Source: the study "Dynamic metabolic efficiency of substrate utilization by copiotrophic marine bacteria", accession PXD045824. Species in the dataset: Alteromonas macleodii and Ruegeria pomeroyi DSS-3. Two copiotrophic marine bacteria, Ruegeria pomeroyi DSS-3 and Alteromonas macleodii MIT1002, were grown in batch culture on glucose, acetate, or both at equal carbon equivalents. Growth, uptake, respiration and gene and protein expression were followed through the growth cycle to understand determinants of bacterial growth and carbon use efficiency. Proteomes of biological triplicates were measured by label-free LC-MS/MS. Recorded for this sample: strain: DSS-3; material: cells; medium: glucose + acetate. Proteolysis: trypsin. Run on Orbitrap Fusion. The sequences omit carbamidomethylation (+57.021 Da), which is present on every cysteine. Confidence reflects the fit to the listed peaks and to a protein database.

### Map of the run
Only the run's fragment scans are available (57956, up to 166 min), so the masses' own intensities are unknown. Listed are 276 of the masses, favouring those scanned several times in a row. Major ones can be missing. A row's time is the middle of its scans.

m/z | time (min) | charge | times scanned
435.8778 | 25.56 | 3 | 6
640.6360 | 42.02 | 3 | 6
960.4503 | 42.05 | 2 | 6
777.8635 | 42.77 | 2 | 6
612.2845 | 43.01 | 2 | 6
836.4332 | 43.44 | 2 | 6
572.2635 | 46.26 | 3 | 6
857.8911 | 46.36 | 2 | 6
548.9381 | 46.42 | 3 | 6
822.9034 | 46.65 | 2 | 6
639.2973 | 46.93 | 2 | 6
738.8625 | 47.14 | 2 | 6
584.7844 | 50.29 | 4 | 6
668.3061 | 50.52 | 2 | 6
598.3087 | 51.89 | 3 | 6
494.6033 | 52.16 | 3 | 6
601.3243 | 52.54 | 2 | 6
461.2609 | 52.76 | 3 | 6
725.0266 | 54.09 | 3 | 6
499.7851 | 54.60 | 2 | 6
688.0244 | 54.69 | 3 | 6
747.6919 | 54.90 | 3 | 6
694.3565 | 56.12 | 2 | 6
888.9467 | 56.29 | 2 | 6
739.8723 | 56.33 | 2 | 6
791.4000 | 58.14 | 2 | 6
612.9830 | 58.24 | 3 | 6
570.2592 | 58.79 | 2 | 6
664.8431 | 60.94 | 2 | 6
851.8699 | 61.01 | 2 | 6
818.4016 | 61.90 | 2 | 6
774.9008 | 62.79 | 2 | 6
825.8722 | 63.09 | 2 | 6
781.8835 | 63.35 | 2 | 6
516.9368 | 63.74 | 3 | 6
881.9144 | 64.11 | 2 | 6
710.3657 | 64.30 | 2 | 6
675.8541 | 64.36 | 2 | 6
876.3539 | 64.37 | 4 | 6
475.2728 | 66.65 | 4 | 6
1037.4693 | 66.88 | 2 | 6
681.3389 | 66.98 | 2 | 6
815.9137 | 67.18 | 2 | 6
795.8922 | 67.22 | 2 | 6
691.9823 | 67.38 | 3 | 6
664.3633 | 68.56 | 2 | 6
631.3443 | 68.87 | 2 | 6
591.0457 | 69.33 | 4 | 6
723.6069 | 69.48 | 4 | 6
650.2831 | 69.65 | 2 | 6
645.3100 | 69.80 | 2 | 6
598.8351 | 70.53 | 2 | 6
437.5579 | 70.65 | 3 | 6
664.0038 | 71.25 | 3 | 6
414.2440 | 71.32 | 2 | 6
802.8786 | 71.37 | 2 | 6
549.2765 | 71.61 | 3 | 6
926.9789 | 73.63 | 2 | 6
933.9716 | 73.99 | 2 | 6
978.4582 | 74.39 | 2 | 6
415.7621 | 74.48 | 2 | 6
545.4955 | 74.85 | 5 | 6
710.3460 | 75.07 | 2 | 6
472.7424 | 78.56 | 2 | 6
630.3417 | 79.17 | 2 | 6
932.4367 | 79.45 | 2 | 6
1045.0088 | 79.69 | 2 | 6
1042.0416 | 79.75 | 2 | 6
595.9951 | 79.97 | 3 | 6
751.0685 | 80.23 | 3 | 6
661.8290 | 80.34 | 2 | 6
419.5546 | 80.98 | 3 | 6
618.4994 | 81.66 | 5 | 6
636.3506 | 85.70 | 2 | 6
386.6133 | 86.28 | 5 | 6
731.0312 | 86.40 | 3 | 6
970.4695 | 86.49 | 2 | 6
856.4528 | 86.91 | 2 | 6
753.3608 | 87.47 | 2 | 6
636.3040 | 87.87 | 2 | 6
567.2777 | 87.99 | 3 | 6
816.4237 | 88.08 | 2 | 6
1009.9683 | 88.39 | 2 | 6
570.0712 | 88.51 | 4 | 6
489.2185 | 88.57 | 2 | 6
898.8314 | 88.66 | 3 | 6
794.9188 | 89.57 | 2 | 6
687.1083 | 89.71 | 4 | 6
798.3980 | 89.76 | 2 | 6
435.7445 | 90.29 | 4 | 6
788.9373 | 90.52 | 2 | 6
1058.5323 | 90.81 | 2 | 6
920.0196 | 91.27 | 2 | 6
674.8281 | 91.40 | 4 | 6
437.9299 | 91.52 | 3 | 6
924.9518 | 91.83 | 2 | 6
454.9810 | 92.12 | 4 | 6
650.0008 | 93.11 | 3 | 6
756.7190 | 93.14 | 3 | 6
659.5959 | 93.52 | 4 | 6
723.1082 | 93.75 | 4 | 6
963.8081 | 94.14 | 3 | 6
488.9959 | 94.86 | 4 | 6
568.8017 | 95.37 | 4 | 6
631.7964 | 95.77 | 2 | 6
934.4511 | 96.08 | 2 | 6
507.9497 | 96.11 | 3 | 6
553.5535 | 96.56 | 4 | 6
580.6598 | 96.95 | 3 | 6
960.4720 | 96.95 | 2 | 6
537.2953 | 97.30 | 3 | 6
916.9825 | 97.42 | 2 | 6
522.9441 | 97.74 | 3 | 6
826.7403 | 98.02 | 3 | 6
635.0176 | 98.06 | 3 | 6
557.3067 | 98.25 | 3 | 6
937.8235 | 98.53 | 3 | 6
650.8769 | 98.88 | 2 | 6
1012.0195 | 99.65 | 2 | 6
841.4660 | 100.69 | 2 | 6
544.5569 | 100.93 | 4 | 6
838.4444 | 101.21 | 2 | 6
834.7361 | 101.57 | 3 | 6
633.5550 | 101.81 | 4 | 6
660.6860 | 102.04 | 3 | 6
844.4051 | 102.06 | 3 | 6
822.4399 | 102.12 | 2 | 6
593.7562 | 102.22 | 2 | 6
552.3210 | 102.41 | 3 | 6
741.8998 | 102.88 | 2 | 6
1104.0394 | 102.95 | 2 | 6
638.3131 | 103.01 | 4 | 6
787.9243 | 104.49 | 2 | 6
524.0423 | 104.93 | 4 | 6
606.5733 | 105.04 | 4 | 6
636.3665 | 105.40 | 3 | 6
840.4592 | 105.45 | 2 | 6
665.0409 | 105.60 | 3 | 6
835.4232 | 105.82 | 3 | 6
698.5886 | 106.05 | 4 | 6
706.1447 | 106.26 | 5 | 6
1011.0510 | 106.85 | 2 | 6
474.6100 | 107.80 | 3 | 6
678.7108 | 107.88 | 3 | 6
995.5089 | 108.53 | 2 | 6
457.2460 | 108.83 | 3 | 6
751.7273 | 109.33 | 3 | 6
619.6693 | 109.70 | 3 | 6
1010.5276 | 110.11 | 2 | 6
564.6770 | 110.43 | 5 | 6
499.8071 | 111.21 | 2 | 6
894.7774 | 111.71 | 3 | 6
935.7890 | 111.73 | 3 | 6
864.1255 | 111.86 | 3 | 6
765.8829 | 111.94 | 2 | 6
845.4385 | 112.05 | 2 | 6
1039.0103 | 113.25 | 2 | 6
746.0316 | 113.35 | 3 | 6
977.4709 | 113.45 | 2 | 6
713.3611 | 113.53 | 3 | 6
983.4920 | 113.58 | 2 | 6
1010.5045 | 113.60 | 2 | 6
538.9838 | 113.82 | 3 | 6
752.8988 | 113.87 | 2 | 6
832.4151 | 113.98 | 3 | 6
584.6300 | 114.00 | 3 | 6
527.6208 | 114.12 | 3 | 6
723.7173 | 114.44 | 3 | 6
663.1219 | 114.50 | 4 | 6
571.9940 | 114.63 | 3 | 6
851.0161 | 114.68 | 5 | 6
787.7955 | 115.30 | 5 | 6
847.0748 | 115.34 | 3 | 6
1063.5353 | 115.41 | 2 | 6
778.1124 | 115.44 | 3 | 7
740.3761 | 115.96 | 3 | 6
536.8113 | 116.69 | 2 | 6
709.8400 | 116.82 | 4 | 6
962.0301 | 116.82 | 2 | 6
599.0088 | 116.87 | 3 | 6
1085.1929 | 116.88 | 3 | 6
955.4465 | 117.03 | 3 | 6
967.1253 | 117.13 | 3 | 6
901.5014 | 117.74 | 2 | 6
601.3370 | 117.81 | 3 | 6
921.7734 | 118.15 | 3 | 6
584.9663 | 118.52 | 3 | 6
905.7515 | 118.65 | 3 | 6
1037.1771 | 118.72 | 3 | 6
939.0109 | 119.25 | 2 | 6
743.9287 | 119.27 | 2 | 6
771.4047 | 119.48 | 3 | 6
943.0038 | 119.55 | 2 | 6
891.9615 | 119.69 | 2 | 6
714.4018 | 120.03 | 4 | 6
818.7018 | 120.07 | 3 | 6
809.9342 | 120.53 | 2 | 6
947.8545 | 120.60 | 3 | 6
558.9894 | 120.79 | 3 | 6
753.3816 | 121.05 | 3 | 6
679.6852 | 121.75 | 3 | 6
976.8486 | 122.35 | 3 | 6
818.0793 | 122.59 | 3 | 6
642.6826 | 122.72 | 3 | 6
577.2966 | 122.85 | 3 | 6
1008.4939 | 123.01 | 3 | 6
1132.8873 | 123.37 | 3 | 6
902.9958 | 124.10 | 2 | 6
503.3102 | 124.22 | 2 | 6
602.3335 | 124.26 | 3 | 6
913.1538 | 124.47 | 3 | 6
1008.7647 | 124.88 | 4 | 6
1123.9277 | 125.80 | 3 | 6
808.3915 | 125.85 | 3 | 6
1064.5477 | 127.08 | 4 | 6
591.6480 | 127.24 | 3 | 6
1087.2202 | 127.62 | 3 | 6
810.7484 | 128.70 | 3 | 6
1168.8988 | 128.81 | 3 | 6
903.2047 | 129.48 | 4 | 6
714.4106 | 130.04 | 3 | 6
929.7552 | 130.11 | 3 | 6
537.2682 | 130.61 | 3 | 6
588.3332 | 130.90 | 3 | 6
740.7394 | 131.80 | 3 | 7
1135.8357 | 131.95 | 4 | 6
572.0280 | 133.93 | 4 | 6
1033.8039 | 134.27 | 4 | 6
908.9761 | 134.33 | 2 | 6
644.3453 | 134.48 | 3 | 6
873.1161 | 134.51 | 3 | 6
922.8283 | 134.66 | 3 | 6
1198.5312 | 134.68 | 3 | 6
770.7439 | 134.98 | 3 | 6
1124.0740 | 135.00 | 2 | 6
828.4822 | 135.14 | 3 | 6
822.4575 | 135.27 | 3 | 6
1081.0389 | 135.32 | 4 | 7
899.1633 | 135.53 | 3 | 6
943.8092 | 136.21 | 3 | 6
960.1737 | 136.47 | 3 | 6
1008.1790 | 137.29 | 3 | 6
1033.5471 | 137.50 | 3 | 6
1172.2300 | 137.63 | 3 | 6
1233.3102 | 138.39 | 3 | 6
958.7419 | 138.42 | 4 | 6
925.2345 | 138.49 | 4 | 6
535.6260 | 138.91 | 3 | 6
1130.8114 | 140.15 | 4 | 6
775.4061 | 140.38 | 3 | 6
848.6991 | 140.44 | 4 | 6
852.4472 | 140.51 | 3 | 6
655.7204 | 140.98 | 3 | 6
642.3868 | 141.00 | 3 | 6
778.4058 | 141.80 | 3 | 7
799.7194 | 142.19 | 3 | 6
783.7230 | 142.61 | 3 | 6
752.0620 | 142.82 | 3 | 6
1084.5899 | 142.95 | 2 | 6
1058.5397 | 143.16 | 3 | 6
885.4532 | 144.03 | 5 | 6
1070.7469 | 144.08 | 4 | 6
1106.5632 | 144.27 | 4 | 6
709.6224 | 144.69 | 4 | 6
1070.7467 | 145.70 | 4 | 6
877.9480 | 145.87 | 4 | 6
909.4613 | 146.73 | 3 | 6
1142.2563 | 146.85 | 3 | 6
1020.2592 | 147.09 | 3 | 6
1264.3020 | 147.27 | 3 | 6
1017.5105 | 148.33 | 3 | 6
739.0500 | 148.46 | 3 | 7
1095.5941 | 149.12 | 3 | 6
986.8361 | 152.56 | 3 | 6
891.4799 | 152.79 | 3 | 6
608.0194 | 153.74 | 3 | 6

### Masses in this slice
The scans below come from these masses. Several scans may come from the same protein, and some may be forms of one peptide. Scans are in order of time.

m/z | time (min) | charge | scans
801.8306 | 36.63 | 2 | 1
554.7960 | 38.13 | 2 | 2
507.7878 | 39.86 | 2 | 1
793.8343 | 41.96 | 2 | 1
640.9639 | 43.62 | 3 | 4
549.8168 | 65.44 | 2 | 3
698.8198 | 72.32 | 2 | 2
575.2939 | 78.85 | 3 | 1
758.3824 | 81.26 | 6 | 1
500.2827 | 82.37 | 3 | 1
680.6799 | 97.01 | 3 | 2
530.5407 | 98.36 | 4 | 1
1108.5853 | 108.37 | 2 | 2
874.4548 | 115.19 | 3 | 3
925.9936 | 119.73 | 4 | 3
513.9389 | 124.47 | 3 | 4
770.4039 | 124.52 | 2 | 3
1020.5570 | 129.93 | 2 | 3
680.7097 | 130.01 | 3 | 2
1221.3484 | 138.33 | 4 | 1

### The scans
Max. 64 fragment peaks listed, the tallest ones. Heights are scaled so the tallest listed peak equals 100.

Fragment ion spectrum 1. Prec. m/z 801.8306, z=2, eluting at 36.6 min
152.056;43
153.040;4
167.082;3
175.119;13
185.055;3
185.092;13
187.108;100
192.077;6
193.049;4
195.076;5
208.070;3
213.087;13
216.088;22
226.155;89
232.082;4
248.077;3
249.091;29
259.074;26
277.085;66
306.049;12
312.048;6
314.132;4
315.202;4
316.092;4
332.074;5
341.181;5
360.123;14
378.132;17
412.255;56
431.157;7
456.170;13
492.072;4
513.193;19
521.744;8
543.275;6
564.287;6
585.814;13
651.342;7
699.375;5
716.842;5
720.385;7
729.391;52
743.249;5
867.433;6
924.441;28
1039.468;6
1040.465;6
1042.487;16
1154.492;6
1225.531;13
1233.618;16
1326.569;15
Assignment: M(ox)ETADDGPENDPKPA
Probability: 99%
Assigned peaks: 187.108 y2 +PA, 315.202 y3 +K, 412.255 y4 +P, 924.441 y9, 1039.468 y10 +D, 1154.492 y11 +D, 1225.531 y12 +A, 1326.569 y13 +T, 277.085 b2 +M(ox)E, 378.132 b3 +T, 213.087 b2-CH4SO, 259.074 b2-H2O, 314.132 b3-CH4SO, 360.123 b3-H2O, 431.157 b4-H2O, 249.091 a2, 226.155 internal-PK, 341.181 internal-DPK, 456.170 internal-PEND, 1040.465 y10 iso1

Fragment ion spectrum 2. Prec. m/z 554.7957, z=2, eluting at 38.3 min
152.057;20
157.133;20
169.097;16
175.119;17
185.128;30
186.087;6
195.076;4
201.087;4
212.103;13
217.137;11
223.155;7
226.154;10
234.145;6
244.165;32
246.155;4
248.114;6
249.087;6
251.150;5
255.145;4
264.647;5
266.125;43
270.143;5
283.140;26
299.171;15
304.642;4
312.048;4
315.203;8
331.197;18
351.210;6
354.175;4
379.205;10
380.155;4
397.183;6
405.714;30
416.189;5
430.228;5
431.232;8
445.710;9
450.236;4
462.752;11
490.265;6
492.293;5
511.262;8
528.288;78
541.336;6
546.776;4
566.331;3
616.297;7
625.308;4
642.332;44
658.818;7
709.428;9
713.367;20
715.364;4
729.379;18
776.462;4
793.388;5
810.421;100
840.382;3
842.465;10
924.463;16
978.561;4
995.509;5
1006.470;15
Assignment: LANPANPGQAR
Probability: 99%
Assigned peaks: 175.119 y1 +R, 246.155 y2 +A, 431.232 y4 +GQ, 528.288 y5 +P, 264.647 y5++, 642.332 y6 +N, 713.367 y7 +A, 810.421 y8 +P, 405.714 y8++, 924.463 y9 +N, 995.509 y10 +A, 185.128 b2 +LA, 299.171 b3 +N, 511.262 y5-NH3, 625.308 y6-NH3, 793.388 y8-NH3, 450.236 b5-NH3, 157.133 a2, 169.097 internal-PA, 186.087 internal-AN, 212.103 internal-NP, 283.140 internal-ANP, 354.175 internal-ANPA, 397.183 internal-NPAN
Probable co-eluting peptide: KPATPAPLPSK (2+), giving 226.154 b2, 234.145 y2, 331.197 y3, 541.336 y5, 566.331 b6, 709.428 y7, 776.462 b8, 978.561 y10

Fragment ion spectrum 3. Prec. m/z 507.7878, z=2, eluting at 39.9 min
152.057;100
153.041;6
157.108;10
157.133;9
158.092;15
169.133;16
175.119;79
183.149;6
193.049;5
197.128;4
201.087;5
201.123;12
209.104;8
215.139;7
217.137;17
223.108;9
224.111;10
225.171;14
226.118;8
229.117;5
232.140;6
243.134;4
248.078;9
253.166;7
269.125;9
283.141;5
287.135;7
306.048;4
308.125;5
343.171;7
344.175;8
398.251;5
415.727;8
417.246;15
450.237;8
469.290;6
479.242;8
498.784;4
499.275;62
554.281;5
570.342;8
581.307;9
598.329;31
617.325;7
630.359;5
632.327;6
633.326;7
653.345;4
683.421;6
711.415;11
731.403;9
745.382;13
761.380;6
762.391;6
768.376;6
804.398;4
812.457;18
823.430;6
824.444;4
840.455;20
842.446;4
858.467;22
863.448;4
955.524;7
Assignment: RLQAELER
Probability: 99%
Assigned peaks: 175.119 y1 +R, 417.246 y3 +LE, 617.325 y5 +AE, 745.382 y6 +Q, 858.467 y7 +L, 398.251 b3 +RLQ, 469.290 b4 +A, 598.329 b5 +E, 711.415 b6 +L, 840.455 b7 +E, 157.108 y1-H2O, 158.092 y1-NH3, 287.135 y2-NH3, 253.166 b2-NH3, 581.307 b5-NH3, 823.430 b7-NH3, 683.421 a6, 812.457 a7, 498.784 precursor-H2O++, 499.275 precursor-NH3++, 201.087 internal-AE, 215.139 internal-EL-CO, 243.134 internal-EL

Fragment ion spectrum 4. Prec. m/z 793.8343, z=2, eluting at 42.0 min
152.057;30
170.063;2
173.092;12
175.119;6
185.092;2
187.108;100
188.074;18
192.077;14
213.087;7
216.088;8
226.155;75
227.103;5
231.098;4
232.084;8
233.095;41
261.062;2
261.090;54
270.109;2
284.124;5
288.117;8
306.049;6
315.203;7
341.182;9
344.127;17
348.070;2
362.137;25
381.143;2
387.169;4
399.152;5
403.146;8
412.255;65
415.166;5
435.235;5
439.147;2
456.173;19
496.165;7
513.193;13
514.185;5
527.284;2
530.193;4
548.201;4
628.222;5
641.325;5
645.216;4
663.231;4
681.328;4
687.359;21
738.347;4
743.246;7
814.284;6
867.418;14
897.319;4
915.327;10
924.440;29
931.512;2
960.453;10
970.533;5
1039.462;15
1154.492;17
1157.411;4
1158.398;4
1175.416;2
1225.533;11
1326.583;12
Against scan 1, the neutral mass is about 15.99 Da lighter. Shared peaks include that scan's y2, y3, y4, y9, y10, y11, y12 and y13. Moved by the same mass: scan 1's b2 to 261.090, b3 to 362.137.
Assignment: METADDGPENDPKPA
Probability: 99%
Assigned peaks: 187.108 y2 +PA, 315.203 y3 +K, 412.255 y4 +P, 527.284 y5 +D, 641.325 y6 +N, 867.418 y8 +PE, 924.440 y9 +G, 1039.462 y10 +D, 1154.492 y11 +D, 1225.533 y12 +A, 1326.583 y13 +T, 261.090 b2 +ME, 362.137 b3 +T, 548.201 b5 +AD, 663.231 b6 +D, 1175.416 b11, 344.127 b3-H2O, 415.166 b4-H2O, 530.193 b5-H2O, 645.216 b6-H2O, 1157.411 b11-H2O, 1158.398 b11-NH3, 233.095 a2, 173.092 internal-TA, 185.092 internal-DP-CO, 213.087 internal-DP, 226.155 internal-PK, 227.103 internal-PE, 231.098 internal-ET, 270.109 internal-DGP, 284.124 internal-GPE, 288.117 internal-TAD, 341.182 internal-DPK, 399.152 internal-DGPE, 403.146 internal-TADD, 456.173 internal-PEND

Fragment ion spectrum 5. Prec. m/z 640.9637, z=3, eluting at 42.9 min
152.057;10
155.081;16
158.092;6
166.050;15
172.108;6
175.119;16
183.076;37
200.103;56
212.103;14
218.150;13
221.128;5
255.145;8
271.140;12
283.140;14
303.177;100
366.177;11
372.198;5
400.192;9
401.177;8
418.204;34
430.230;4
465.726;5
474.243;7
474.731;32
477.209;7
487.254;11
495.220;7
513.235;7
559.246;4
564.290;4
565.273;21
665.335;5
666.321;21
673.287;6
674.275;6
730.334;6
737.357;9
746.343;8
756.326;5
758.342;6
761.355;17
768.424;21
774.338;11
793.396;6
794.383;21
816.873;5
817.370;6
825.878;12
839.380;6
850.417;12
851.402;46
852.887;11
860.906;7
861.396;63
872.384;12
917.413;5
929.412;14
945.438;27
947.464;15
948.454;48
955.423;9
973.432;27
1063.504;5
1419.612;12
Assignment: not identified
Several fragments fit a peptide of similar m/z: AQAESRDNTPGGATFNGAR (3+), giving 175.119 y1, 200.103 b2, 271.140 b3, 303.177 y3, 564.290 y5, 665.335 y6, 758.342 b7, 793.396 y8, 850.417 y9, 872.384 b8, 947.464 y10, 973.432 b9

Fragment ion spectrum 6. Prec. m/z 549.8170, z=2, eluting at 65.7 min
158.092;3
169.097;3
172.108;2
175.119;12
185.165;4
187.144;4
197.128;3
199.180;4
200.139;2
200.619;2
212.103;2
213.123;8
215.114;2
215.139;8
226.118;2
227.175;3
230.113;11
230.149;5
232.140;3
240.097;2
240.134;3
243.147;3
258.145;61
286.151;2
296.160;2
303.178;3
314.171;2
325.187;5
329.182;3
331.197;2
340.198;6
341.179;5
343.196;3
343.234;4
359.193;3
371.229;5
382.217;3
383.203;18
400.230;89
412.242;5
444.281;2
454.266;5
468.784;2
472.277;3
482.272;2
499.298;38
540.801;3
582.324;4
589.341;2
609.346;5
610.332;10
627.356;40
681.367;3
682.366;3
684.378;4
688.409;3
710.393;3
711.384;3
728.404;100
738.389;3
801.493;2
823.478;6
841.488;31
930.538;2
Assignment: SGLLTQVPAGR
Probability: 99%
Assigned peaks: 175.119 y1 +R, 232.140 y2 +G, 303.178 y3 +A, 400.230 y4 +P, 499.298 y5 +V, 627.356 y6 +Q, 728.404 y7 +T, 841.488 y8 +L, 258.145 b3 +SGL, 371.229 b4 +L, 472.277 b5 +T, 158.092 y1-NH3, 215.114 y2-NH3, 286.151 y3-NH3, 382.217 y4-H2O, 383.203 y4-NH3, 482.272 y5-NH3, 610.332 y6-NH3, 710.393 y7-H2O, 711.384 y7-NH3, 823.478 y8-H2O, 412.242 y8-H2O++, 468.784 y9-H2O++, 240.134 b3-H2O, 454.266 b5-H2O, 582.324 b6-H2O, 230.149 a3, 343.234 a4, 444.281 a5, 169.097 internal-PA, 187.144 internal-LT-CO, 197.128 internal-VP, 199.180 internal-LL-CO, 212.103 internal-TQ-H2O, 215.139 internal-LT, 226.118 internal-PAG, 227.175 internal-LL, 230.113 internal-TQ, 325.187 internal-QVP, 329.182 internal-TQV, 343.196 internal-LTQ
Probable co-eluting peptide: VLDASTQEIVNTAKR (3+), giving 589.341 y5, 688.409 y6, 801.493 y7, 930.538 y8

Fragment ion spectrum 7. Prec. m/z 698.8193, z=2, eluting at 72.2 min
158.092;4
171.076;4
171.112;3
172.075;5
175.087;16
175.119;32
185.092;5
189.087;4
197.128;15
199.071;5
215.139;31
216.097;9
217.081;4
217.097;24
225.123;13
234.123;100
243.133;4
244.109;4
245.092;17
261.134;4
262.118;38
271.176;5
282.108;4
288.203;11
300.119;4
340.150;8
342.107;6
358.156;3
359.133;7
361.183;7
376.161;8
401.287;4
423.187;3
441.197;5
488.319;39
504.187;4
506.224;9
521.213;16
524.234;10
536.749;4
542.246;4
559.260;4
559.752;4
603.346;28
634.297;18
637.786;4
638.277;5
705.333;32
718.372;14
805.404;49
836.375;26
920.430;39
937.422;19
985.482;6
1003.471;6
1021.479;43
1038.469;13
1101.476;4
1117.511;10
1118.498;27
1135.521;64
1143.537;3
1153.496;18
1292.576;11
Assignment: NFNTDSDDSILR
Probability: 99%
Assigned peaks: 175.119 y1 +R, 288.203 y2 +L, 401.287 y3 +I, 488.319 y4 +S, 603.346 y5 +D, 718.372 y6 +D, 805.404 y7 +S, 920.430 y8 +D, 1021.479 y9 +T, 1135.521 y10 +N, 262.118 b2 +NF, 376.161 b3 +N, 158.092 y1-NH3, 271.176 y2-NH3, 1003.471 y9-H2O, 1117.511 y10-H2O, 1118.498 y10-NH3, 559.260 y10-H2O++, 559.752 y10-NH3++, 244.109 b2-H2O, 245.092 b2-NH3, 359.133 b3-NH3, 234.123 a2, 189.087 internal-TD-CO, 199.071 internal-TD-H2O, 216.097 internal-NT, 217.081 internal-TD

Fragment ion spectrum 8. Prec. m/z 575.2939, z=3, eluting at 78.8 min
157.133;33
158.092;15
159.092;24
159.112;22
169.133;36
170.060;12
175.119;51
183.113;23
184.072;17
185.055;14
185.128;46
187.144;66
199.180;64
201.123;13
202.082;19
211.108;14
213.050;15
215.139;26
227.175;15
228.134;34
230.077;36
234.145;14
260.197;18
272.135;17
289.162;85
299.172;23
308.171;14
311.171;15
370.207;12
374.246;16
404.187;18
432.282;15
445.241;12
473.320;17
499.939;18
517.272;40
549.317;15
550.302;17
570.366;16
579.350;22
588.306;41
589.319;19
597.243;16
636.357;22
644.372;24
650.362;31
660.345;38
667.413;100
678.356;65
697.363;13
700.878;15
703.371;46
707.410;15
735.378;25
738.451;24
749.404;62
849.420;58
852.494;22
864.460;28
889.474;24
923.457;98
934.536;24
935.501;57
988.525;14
Assignment: NDGPYDKGGIQFTALK
Probability: 90%
Assigned peaks: 260.197 y2 +LK, 432.282 y4 +TA, 579.350 y5 +F, 707.410 y6 +Q, 934.536 y9 +GGI, 230.077 b2 +ND, 213.050 b2-NH3, 202.082 a2
Probable co-eluting peptide: EVLHAQPVNFALDNR (3+), giving 175.119 y1, 289.162 y2, 404.187 y3, 517.272 y4, 550.302 b5, 588.306 y5, 678.356 b6, 735.378 y6, 849.420 y7, 988.525 b9

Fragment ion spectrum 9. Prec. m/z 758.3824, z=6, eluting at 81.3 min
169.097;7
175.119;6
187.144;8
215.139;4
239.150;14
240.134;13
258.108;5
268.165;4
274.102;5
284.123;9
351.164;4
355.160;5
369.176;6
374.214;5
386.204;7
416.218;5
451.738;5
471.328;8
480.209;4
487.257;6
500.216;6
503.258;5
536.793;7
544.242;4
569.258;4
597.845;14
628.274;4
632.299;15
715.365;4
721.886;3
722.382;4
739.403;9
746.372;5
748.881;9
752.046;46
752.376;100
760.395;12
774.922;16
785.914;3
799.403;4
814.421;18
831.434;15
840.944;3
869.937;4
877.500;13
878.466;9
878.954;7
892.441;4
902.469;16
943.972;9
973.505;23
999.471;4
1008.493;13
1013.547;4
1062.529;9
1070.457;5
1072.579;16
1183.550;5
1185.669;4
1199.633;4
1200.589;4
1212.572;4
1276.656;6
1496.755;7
Assignment: unidentified

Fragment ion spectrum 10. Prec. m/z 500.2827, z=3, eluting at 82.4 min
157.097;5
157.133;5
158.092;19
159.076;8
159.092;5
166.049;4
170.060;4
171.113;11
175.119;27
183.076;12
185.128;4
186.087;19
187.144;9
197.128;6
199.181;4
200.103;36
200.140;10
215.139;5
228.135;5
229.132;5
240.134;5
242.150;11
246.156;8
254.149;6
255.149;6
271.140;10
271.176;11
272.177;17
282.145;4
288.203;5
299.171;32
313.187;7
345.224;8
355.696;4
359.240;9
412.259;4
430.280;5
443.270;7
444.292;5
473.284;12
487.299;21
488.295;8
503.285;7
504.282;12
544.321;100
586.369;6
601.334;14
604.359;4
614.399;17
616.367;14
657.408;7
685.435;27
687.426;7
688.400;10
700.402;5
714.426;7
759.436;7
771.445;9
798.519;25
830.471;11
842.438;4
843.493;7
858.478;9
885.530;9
Assignment: NALITGASGGIGGAIAR
Probability: 99%
Assigned peaks: 175.119 y1 +R, 246.156 y2 +A, 359.240 y3 +I, 430.280 y4 +A, 487.299 y5 +G, 544.321 y6 +G, 657.408 y7 +I, 714.426 y8 +G, 771.445 y9 +G, 858.478 y10 +S, 186.087 b2 +NA, 299.171 b3 +L, 412.259 b4 +I, 842.438 b10, 229.132 y2-NH3, 282.145 b3-NH3, 158.092 a2, 271.176 a3, 157.133 internal-AL-CO, 159.076 internal-TG, 171.113 internal-GI, 185.128 internal-AL, 187.144 internal-IT-CO, 197.128 internal-IT-H2O, 215.139 internal-IT, 228.135 internal-GGI, 242.150 internal-GAI
Probable co-eluting peptide: AQIAGLLVGR (2+), giving 200.103 b2, 313.187 b3, 444.292 y4, 614.399 y6, 685.435 y7, 798.519 y8

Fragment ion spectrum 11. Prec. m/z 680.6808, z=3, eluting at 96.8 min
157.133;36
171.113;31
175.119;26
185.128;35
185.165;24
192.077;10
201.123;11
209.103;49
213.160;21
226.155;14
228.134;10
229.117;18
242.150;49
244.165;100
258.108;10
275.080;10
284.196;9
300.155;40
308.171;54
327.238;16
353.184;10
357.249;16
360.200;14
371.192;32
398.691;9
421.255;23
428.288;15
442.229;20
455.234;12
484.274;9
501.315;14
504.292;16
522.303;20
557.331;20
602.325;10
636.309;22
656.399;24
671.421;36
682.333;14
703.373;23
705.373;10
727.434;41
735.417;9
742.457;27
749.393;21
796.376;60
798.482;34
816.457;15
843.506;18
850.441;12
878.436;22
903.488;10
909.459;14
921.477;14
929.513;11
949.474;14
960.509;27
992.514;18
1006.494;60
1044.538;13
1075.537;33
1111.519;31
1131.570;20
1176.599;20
Assignment: AHVLTCNLSDMAAVEALPK
Probability: 99%
Assigned peaks: 244.165 y2 +PK, 357.249 y3 +L, 428.288 y4 +A, 557.331 y5 +E, 656.399 y6 +V, 727.434 y7 +A, 929.513 y9 +MA, 1044.538 y10 +D, 1131.570 y11 +S, 209.103 b2 +AH, 308.171 b3 +V, 421.255 b4 +L, 522.303 b5 +T, 682.333 b6 +C, 796.376 b7 +N, 398.691 b7++, 909.459 b8 +L, 455.234 b8++, 1111.519 b10 +SD, 226.155 y2-H2O, 504.292 b5-H2O, 157.133 internal-AL-CO, 185.128 internal-AL, 185.165 internal-VL-CO, 201.123 internal-LS, 213.160 internal-VL, 228.134 internal-NL, 229.117 internal-VE, 242.150 internal-AAV, 275.080 internal-CN, 300.155 internal-AVE, 371.192 internal-AAVE
Probable co-eluting peptide: GLLDGSLTENIAR (2+), giving 171.113 b2, 175.119 y1, 284.196 b3, 602.325 y5, 703.373 y6, 816.457 y7, 903.488 y8, 960.509 y9, 1075.537 y10

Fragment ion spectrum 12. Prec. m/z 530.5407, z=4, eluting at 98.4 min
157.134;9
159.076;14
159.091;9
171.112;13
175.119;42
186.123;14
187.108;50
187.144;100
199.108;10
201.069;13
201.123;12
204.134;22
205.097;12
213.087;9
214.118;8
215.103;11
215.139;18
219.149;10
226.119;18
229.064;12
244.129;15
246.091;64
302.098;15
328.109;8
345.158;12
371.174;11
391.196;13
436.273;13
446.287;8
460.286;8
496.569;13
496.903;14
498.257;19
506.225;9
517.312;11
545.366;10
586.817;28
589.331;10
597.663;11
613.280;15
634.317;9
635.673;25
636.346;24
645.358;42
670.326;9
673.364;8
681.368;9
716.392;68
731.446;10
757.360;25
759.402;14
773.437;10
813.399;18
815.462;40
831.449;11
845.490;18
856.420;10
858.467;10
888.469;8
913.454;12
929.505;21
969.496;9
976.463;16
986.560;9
Assignment: unassigned
Several fragments fit a peptide of similar m/z: MNVADLLER (2+), giving 175.119 y1, 246.091 b2, 345.158 b3, 645.358 y5, 716.392 y6, 815.462 y7, 929.505 y8

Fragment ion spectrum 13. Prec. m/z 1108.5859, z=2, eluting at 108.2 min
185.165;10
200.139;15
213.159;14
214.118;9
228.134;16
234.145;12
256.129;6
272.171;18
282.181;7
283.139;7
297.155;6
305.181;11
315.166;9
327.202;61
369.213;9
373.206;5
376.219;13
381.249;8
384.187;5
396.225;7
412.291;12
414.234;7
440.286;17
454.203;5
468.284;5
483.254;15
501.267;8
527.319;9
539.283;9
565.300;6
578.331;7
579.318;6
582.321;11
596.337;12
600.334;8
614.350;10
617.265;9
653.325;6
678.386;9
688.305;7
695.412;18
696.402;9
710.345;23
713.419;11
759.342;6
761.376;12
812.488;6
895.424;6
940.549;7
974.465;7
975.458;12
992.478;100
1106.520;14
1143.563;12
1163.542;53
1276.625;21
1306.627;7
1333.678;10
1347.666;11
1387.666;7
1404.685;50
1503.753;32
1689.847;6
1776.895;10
Assignment: IVNISSVVGAIGNPGQGNYAASK
Probability: 99%
Assigned peaks: 234.145 y2 +SK, 305.181 y3 +A, 376.219 y4 +A, 539.283 y5 +Y, 653.325 y6 +N, 710.345 y7 +G, 895.424 y9 +GQ, 992.478 y10 +P, 1106.520 y11 +N, 1163.542 y12 +G, 1276.625 y13 +I, 1347.666 y14 +A, 1404.685 y15 +G, 1503.753 y16 +V, 1689.847 y18 +SV, 1776.895 y19 +S, 213.159 b2 +IV, 327.202 b3 +N, 440.286 b4 +I, 527.319 b5 +S, 614.350 b6 +S, 713.419 b7 +V, 812.488 b8 +V, 940.549 b10 +GA, 974.465 y10-H2O, 975.458 y10-NH3, 1387.666 y15-NH3, 596.337 b6-H2O, 695.412 b7-H2O, 185.165 a2, 412.291 a4, 200.139 internal-NI-CO, 214.118 internal-VN, 228.134 internal-NI, 283.139 internal-PGQ, 297.155 internal-NIS-H2O, 315.166 internal-NIS, 373.206 internal-SSVV, 414.234 internal-VNIS, 454.203 internal-PGQGN, 617.265 internal-PGQGNY

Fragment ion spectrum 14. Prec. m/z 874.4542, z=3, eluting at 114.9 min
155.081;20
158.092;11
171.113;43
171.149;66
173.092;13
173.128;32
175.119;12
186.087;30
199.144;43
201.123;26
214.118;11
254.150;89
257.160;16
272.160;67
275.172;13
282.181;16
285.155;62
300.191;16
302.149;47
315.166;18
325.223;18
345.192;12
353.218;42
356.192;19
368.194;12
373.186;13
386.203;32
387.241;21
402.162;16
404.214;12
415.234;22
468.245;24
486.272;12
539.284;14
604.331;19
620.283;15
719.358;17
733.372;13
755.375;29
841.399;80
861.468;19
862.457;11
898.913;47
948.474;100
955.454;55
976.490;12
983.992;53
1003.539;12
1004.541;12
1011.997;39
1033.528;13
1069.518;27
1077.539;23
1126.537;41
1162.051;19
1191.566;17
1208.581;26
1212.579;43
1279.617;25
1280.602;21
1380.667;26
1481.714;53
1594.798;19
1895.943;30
Assignment: GITVNAVAPGFITTAMTDKLTDEQK
Probability: 99%
Assigned peaks: 275.172 y2 +QK, 404.214 y3 +E, 620.283 y5 +TD, 733.372 y6 +L, 861.468 y7 +K, 976.490 y8 +D, 1077.539 y9 +T, 1208.581 y10 +M, 1279.617 y11 +A, 1380.667 y12 +T, 1481.714 y13 +T, 1594.798 y14 +I, 1895.943 y17 +PGF, 948.474 y17++, 983.992 y18++ +A, 1033.528 y19++ +V, 171.113 b2 +GI, 272.160 b3 +T, 257.160 y2-H2O, 386.203 y3-H2O, 254.150 b3-H2O, 353.218 b4-H2O, 468.245 b5-NH3, 155.081 internal-PG, 158.092 internal-NA-CO, 173.092 internal-TA, 173.128 internal-TV-CO, 186.087 internal-NA, 201.123 internal-TV, 214.118 internal-VN, 285.155 internal-VNA, 302.149 internal-PGF, 315.166 internal-TVN, 356.192 internal-NAVA, 373.186 internal-APGF, 415.234 internal-PGFI

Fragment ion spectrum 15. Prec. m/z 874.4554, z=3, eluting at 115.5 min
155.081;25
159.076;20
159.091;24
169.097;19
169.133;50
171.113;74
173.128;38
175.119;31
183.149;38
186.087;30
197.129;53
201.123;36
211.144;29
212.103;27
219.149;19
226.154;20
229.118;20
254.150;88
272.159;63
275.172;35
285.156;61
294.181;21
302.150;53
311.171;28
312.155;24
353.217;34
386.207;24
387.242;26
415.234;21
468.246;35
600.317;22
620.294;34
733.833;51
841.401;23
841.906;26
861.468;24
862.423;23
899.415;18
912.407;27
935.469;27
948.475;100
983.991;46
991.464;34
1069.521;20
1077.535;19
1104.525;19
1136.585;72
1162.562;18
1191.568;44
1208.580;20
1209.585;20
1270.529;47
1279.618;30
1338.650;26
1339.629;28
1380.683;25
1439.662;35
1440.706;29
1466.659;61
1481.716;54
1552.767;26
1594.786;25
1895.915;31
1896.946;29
Same precursor as scan 14. Shared peaks include scan 14's y10, y11, y12, y13, y14, y17, y17++ and y18++.
Assignment: GITVNAVAPGFITTAMTDKLTDEQK
Probability: 99%
Assigned peaks: 275.172 y2 +QK, 620.294 y5 +TDE, 861.468 y7 +KL, 1077.535 y9 +TD, 1208.580 y10 +M, 1279.618 y11 +A, 1380.683 y12 +T, 1481.716 y13 +T, 1594.786 y14 +I, 1895.915 y17 +PGF, 948.475 y17++, 983.991 y18++ +A, 171.113 b2 +GI, 272.159 b3 +T, 386.207 y3-H2O, 1191.568 y10-NH3, 862.423 y15-H2O++, 254.150 b3-H2O, 353.217 b4-H2O, 468.246 b5-NH3, 285.156 internal-VNA, 302.150 internal-PGF, 415.234 internal-PGFI, 1209.585 y10 iso1

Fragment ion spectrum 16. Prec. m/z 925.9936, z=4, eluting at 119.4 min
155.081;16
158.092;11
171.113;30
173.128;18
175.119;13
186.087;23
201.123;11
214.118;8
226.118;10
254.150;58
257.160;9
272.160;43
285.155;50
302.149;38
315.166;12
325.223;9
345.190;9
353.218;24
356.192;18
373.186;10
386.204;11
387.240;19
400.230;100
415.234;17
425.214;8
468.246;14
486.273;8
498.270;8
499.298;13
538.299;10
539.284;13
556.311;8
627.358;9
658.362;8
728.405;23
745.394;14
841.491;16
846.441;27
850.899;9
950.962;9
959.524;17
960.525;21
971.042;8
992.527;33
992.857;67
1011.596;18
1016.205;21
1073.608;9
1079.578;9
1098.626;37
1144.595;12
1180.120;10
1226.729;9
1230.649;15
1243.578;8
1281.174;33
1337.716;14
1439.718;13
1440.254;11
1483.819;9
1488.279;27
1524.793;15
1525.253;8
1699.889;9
Against scan 15, this peptide measures about 1079.60 Da heavier. Recurring here: that scan's b2 and b3. Shifted by that mass, divided by the ion's charge: scan 15's y5 to 1699.889 (y16 here), y17++ to 1488.279 (y28++ here).
Assignment: GITVNAVAPGFITTAMTDKLTDEQKSGLLTQVPAGR
Probability: 99%
Assigned peaks: 175.119 y1 +R, 400.230 y4 +PAG, 499.298 y5 +V, 627.358 y6 +Q, 728.405 y7 +T, 841.491 y8 +L, 1011.596 y10 +GL, 1098.626 y11 +S, 1226.729 y12 +K, 1483.819 y14 +EQ, 1699.889 y16 +TD, 971.042 y18++ +KL, 1144.595 y21++ +MTD, 1180.120 y22++ +A, 1230.649 y23++ +T, 1281.174 y24++ +T, 1337.716 y25++ +I, 1488.279 y28++ +PGF, 992.527 y28+++, 1016.205 y29+++ +A, 171.113 b2 +GI, 272.160 b3 +T, 556.311 b6 +VNA, 158.092 y1-NH3, 356.192 y7-NH3++, 254.150 b3-H2O, 353.218 b4-H2O, 468.246 b5-NH3, 538.299 b6-H2O, 539.284 b6-NH3, 155.081 internal-PG, 173.128 internal-TV-CO, 186.087 internal-NA, 201.123 internal-TV, 214.118 internal-VN, 226.118 internal-APG, 257.160 internal-QK, 285.155 internal-VNA, 302.149 internal-PGF, 315.166 internal-TVN, 373.186 internal-APGF, 386.204 internal-EQK, 415.234 internal-PGFI, 992.857 y28+++ iso1
Probable co-eluting peptide: SAEAAAAVRDANDLTNELLTSNAANLR (3+), giving 658.362 y6, 745.394 y7, 846.441 y8, 959.524 y9

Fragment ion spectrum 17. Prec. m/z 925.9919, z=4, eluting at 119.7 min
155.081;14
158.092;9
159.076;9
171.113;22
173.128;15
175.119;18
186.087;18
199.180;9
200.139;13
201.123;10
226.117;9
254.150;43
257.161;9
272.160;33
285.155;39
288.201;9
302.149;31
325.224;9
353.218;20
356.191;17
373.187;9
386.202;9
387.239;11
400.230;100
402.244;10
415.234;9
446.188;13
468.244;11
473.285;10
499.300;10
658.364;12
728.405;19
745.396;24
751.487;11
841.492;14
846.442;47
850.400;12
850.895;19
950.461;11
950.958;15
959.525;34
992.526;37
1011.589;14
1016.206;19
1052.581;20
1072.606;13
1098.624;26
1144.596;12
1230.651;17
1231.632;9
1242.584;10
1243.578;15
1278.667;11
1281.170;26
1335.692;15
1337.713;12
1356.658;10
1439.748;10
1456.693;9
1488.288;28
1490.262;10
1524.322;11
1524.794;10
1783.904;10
The same precursor as scan 16 and at about the same time. Shared peaks include scan 16's y11, y21++, y23++, y24++, y25++, y28++, y28+++ and y29+++.
Assignment: GITVNAVAPGFITTAMTDKLTDEQKSGLLTQVPAGR
Probability: 90%
Assigned peaks: 175.119 y1 +R, 400.230 y4 +PAG, 499.300 y5 +V, 728.405 y7 +TQ, 841.492 y8 +L, 1011.589 y10 +GL, 1098.624 y11 +S, 1144.596 y21++, 1230.651 y23++ +TA, 1281.170 y24++ +T, 1337.713 y25++ +I, 1439.748 y27++ +GF, 1488.288 y28++ +P, 992.526 y28+++, 1016.206 y29+++ +A, 171.113 b2 +GI, 272.160 b3 +T, 158.092 y1-NH3, 356.191 y7-NH3++, 254.150 b3-H2O, 353.218 b4-H2O, 468.244 b5-NH3, 155.081 internal-PG, 173.128 internal-TV-CO, 186.087 internal-NA, 201.123 internal-TV, 226.117 internal-APG, 257.161 internal-QK, 285.155 internal-VNA, 302.149 internal-PGF, 373.187 internal-APGF, 386.202 internal-EQK, 415.234 internal-PGFI
Probable co-eluting peptide: SAEAAAAVRDANDLTNELLTSNAANLR (3+), giving 159.076 b2, 288.201 y2, 402.244 y3, 473.285 y4, 658.364 y6, 745.396 y7, 846.442 y8, 959.525 y9, 1072.606 y10

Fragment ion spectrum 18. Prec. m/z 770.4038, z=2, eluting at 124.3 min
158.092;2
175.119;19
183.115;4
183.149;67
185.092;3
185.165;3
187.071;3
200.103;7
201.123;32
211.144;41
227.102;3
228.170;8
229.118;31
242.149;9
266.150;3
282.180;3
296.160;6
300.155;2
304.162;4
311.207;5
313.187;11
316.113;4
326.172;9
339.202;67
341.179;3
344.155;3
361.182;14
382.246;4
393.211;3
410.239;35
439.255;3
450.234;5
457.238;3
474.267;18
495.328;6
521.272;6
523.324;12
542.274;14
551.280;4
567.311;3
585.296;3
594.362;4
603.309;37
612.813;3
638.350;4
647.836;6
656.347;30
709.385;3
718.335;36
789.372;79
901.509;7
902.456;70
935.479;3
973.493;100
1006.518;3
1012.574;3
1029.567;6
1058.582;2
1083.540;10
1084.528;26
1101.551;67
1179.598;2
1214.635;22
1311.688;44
Assignment: VEPLQALADELGER
Probability: 99%
Assigned peaks: 175.119 y1 +R, 304.162 y2 +E, 361.182 y3 +G, 474.267 y4 +L, 603.309 y5 +E, 718.335 y6 +D, 789.372 y7 +A, 902.456 y8 +L, 973.493 y9 +A, 1101.551 y10 +Q, 551.280 y10++, 1214.635 y11 +L, 1311.688 y12 +P, 656.347 y12++, 229.118 b2 +VE, 326.172 b3 +P, 439.255 b4 +L, 567.311 b5 +Q, 638.350 b6 +A, 158.092 y1-NH3, 344.155 y3-NH3, 457.238 y4-NH3, 585.296 y5-H2O, 1083.540 y10-H2O, 1084.528 y10-NH3, 542.274 y10-H2O++, 647.836 y12-NH3++, 201.123 a2, 183.149 internal-PL-CO, 187.071 internal-AD, 200.103 internal-QA, 211.144 internal-PL, 227.102 internal-EP, 242.149 internal-LQ, 300.155 internal-LAD, 313.187 internal-LQA, 316.113 internal-ADE, 339.202 internal-PLQ, 410.239 internal-PLQA, 523.324 internal-PLQAL, 594.362 internal-PLQALA

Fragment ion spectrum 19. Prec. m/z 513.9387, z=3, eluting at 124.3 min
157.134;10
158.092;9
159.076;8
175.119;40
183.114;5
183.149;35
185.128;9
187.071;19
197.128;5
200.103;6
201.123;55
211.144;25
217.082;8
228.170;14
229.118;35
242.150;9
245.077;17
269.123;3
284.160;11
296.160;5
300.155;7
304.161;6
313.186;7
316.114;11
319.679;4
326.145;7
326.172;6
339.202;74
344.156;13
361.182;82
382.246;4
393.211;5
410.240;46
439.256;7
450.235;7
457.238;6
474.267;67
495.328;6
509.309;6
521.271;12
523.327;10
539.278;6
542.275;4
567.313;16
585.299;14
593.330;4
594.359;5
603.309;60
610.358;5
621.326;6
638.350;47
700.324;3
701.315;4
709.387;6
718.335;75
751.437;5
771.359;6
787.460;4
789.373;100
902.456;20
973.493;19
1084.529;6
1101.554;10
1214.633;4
The same neutral mass as scan 18, in a different charge state and at about the same time. Shared peaks include scan 18's y4, y5, y6, y7, y8, y9, y10 and y11.
Assignment: VEPLQALADELGER
Probability: 99%
Assigned peaks: 175.119 y1 +R, 304.161 y2 +E, 361.182 y3 +G, 474.267 y4 +L, 603.309 y5 +E, 718.335 y6 +D, 789.373 y7 +A, 902.456 y8 +L, 973.493 y9 +A, 1101.554 y10 +Q, 1214.633 y11 +L, 229.118 b2 +VE, 326.172 b3 +P, 439.256 b4 +L, 567.313 b5 +Q, 638.350 b6 +A, 751.437 b7 +L, 158.092 y1-NH3, 344.156 y3-NH3, 457.238 y4-NH3, 585.299 y5-H2O, 700.324 y6-H2O, 701.315 y6-NH3, 771.359 y7-H2O, 1084.529 y10-NH3, 542.275 y10-H2O++, 621.326 b6-NH3, 201.123 a2, 610.358 a6, 157.134 internal-AL-CO, 159.076 internal-AD-CO, 183.149 internal-PL-CO, 185.128 internal-AL, 187.071 internal-AD, 200.103 internal-QA, 211.144 internal-PL, 217.082 internal-DE-CO, 242.150 internal-LQ, 245.077 internal-DE, 300.155 internal-LAD, 313.186 internal-LQA, 316.114 internal-ADE, 339.202 internal-PLQ, 410.240 internal-PLQA, 523.327 internal-PLQAL, 594.359 internal-PLQALA

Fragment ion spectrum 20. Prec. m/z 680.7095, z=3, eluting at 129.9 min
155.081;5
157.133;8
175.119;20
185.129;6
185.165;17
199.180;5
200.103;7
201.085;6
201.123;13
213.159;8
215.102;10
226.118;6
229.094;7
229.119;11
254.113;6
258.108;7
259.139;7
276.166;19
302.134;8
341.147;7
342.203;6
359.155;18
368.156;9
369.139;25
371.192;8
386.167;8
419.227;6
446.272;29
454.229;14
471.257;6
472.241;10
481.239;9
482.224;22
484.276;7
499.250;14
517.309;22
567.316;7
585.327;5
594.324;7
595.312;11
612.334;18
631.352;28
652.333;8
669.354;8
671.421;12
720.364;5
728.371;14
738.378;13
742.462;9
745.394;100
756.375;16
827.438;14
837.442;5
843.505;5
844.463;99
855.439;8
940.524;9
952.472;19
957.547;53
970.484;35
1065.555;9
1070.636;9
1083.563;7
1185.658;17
Assignment: QAADLLGSVDILVNNAGITR
Probability: 99%
Assigned peaks: 175.119 y1 +R, 276.166 y2 +T, 446.272 y4 +GI, 517.309 y5 +A, 631.352 y6 +N, 745.394 y7 +N, 844.463 y8 +V, 957.547 y9 +L, 1070.636 y10 +I, 1185.658 y11 +D, 200.103 b2 +QA, 386.167 b4 +AD, 499.250 b5 +L, 612.334 b6 +L, 669.354 b7 +G, 970.484 b10 +SVD, 1083.563 b11 +I, 259.139 y2-NH3, 728.371 y7-NH3, 827.438 y8-NH3, 940.524 y9-NH3, 254.113 b3-NH3, 368.156 b4-H2O, 369.139 b4-NH3, 481.239 b5-H2O, 482.224 b5-NH3, 594.324 b6-H2O, 595.312 b6-NH3, 652.333 b7-NH3, 738.378 b8-H2O, 837.442 b9-H2O, 952.472 b10-H2O, 1065.555 b11-H2O, 471.257 a5, 185.165 internal-LV-CO, 201.123 internal-DL-CO, 213.159 internal-LV, 215.102 internal-VD, 229.094 internal-NN, 229.119 internal-DL, 258.108 internal-AAD, 302.134 internal-SVD, 342.203 internal-DLL, 359.155 internal-GSVD, 371.192 internal-AADL

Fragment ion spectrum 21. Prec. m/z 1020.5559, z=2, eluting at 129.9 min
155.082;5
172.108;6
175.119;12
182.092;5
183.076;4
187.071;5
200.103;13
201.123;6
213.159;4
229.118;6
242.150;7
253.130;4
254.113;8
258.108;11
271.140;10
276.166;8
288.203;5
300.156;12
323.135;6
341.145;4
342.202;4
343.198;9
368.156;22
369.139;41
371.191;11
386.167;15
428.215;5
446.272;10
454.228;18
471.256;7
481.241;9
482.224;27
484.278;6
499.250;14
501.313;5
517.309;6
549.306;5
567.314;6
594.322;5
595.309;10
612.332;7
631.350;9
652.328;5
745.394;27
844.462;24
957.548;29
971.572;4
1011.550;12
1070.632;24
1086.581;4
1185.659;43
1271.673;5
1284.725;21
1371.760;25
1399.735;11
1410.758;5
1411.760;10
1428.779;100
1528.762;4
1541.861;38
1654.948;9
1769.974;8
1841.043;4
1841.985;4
The same neutral mass as scan 20, at another charge and at about the same time. Recurring here: that scan's y4, y5, y6, y7, y8, y9, y10 and y11.
Assignment: QAADLLGSVDILVNNAGITR
Probability: 99%
Assigned peaks: 175.119 y1 +R, 276.166 y2 +T, 446.272 y4 +GI, 517.309 y5 +A, 631.350 y6 +N, 745.394 y7 +N, 844.462 y8 +V, 957.548 y9 +L, 1070.632 y10 +I, 1185.659 y11 +D, 1284.725 y12 +V, 1371.760 y13 +S, 1428.779 y14 +G, 1541.861 y15 +L, 1654.948 y16 +L, 1769.974 y17 +D, 200.103 b2 +QA, 271.140 b3 +A, 386.167 b4 +D, 499.250 b5 +L, 612.332 b6 +L, 1410.758 y14-H2O, 1411.760 y14-NH3, 182.092 b2-H2O, 183.076 b2-NH3, 253.130 b3-H2O, 254.113 b3-NH3, 368.156 b4-H2O, 369.139 b4-NH3, 481.241 b5-H2O, 482.224 b5-NH3, 594.322 b6-H2O, 595.309 b6-NH3, 652.328 b7-NH3, 172.108 a2, 471.256 a5, 1011.550 precursor-H2O++, 187.071 internal-AD, 201.123 internal-DL-CO, 213.159 internal-LV, 229.118 internal-DL, 242.150 internal-AGI, 258.108 internal-AAD, 300.156 internal-ADL, 342.202 internal-DLL, 343.198 internal-AGIT, 371.191 internal-AADL

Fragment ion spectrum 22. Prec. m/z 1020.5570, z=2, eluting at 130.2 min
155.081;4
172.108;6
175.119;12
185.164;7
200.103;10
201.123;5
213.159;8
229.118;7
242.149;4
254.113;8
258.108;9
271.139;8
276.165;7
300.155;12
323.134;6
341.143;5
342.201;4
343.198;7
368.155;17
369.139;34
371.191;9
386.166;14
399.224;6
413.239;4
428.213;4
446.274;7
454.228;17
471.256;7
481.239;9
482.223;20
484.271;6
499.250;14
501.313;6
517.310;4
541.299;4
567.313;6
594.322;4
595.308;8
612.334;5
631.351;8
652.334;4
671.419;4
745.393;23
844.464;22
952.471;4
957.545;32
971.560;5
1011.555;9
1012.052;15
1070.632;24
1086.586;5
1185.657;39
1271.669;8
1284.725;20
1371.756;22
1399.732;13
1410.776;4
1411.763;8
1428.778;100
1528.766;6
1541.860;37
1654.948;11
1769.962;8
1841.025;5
The same precursor as scan 21 and at about the same time. Recurring here: scan 21's y10, y11, y12, y13, y14, y15, y16 and y17.
Assignment: QAADLLGSVDILVNNAGITR
Probability: 99%
Assigned peaks: 175.119 y1 +R, 276.165 y2 +T, 446.274 y4 +GI, 517.310 y5 +A, 631.351 y6 +N, 745.393 y7 +N, 844.464 y8 +V, 957.545 y9 +L, 1070.632 y10 +I, 1185.657 y11 +D, 1284.725 y12 +V, 1371.756 y13 +S, 1428.778 y14 +G, 1541.860 y15 +L, 1654.948 y16 +L, 1769.962 y17 +D, 1841.025 y18 +A, 200.103 b2 +QA, 271.139 b3 +A, 386.166 b4 +D, 499.250 b5 +L, 612.334 b6 +L, 1410.776 y14-H2O, 1411.763 y14-NH3, 254.113 b3-NH3, 368.155 b4-H2O, 369.139 b4-NH3, 481.239 b5-H2O, 482.223 b5-NH3, 594.322 b6-H2O, 595.308 b6-NH3, 652.334 b7-NH3, 952.471 b10-H2O, 172.108 a2, 471.256 a5, 1011.555 precursor-H2O++, 1012.052 precursor-NH3++, 185.164 internal-LV-CO, 201.123 internal-DL-CO, 213.159 internal-LV, 229.118 internal-DL, 242.149 internal-AGI, 258.108 internal-AAD, 300.155 internal-ADL, 342.201 internal-DLL, 343.198 internal-AGIT, 371.191 internal-AADL, 399.224 internal-DLLG, 413.239 internal-ADLL

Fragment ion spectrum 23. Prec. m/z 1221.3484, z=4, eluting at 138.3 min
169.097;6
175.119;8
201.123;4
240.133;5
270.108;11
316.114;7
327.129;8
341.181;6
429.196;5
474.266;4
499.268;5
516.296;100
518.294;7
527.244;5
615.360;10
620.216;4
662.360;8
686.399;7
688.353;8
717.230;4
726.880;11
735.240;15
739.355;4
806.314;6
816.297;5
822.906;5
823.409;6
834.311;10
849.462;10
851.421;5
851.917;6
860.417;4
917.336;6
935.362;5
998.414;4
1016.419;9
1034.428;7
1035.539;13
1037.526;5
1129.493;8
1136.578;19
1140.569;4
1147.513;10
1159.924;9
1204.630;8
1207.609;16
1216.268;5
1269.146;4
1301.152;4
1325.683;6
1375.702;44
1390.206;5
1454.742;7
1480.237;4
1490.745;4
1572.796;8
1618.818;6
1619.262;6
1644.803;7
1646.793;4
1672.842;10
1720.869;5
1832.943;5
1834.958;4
Assignment: not identified

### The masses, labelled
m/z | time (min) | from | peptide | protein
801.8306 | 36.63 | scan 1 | M(ox)ETADDGPENDPKPA | Glycosyl transferase, group 2 family protein (Q5LQ45)
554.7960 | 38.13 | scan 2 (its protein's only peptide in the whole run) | LANPANPGQAR | Lipoprotein (Q5LPJ2) (rests on one peptide)
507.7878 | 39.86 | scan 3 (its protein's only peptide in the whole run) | RLQAELER | Polar amino acid uptake family ABC transporter, periplasmic substrate-binding protein, putative (Q5LP13) (rests on one peptide)
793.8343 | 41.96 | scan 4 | METADDGPENDPKPA | Glycosyl transferase, group 2 family protein (Q5LQ45)
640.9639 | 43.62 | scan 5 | no label | -
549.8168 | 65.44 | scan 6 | SGLLTQVPAGR | fabG
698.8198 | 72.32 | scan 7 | NFNTDSDDSILR | Glycosyl transferase, group 2 family protein (Q5LQ45)
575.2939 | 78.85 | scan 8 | NDGPYDKGGIQFTALK | Glycosyl transferase, group 2 family protein (Q5LQ45)
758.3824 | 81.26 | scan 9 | no label | -
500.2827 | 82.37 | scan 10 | NALITGASGGIGGAIAR | fabG
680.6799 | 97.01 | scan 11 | AHVLTCNLSDMAAVEALPK | fabG
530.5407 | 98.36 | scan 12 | no label | -
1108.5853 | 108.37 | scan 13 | IVNISSVVGAIGNPGQGNYAASK | fabG
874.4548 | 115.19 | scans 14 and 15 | GITVNAVAPGFITTAMTDKLTDEQK | fabG
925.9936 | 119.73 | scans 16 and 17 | GITVNAVAPGFITTAMTDKLTDEQKSGLLTQVPAGR | fabG
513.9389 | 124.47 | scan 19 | VEPLQALADELGER | fabG
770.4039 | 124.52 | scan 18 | VEPLQALADELGER | fabG
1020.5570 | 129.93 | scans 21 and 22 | QAADLLGSVDILVNNAGITR | fabG
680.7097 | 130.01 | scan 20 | QAADLLGSVDILVNNAGITR | fabG
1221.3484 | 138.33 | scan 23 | no label | -

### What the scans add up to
- Scans 1, 4, 7 and 8: 3 peptides of Glycosyl transferase, group 2 family protein (SPO2651, Q5LQ45). These scans cover residues 60-75, 259-270 and 345-359 of its 359 residues.
- Scans 6, 10, 11, 13, 14, 15, 16, 17, 18, 19, 20, 21 and 22: 8 peptides of 3-oxoacyl-[acyl-carrier-protein] reductase (fabG, Q5LR56). These scans cover residues 8-24, 40-92, 134-156 and 174-209 of its 245 residues.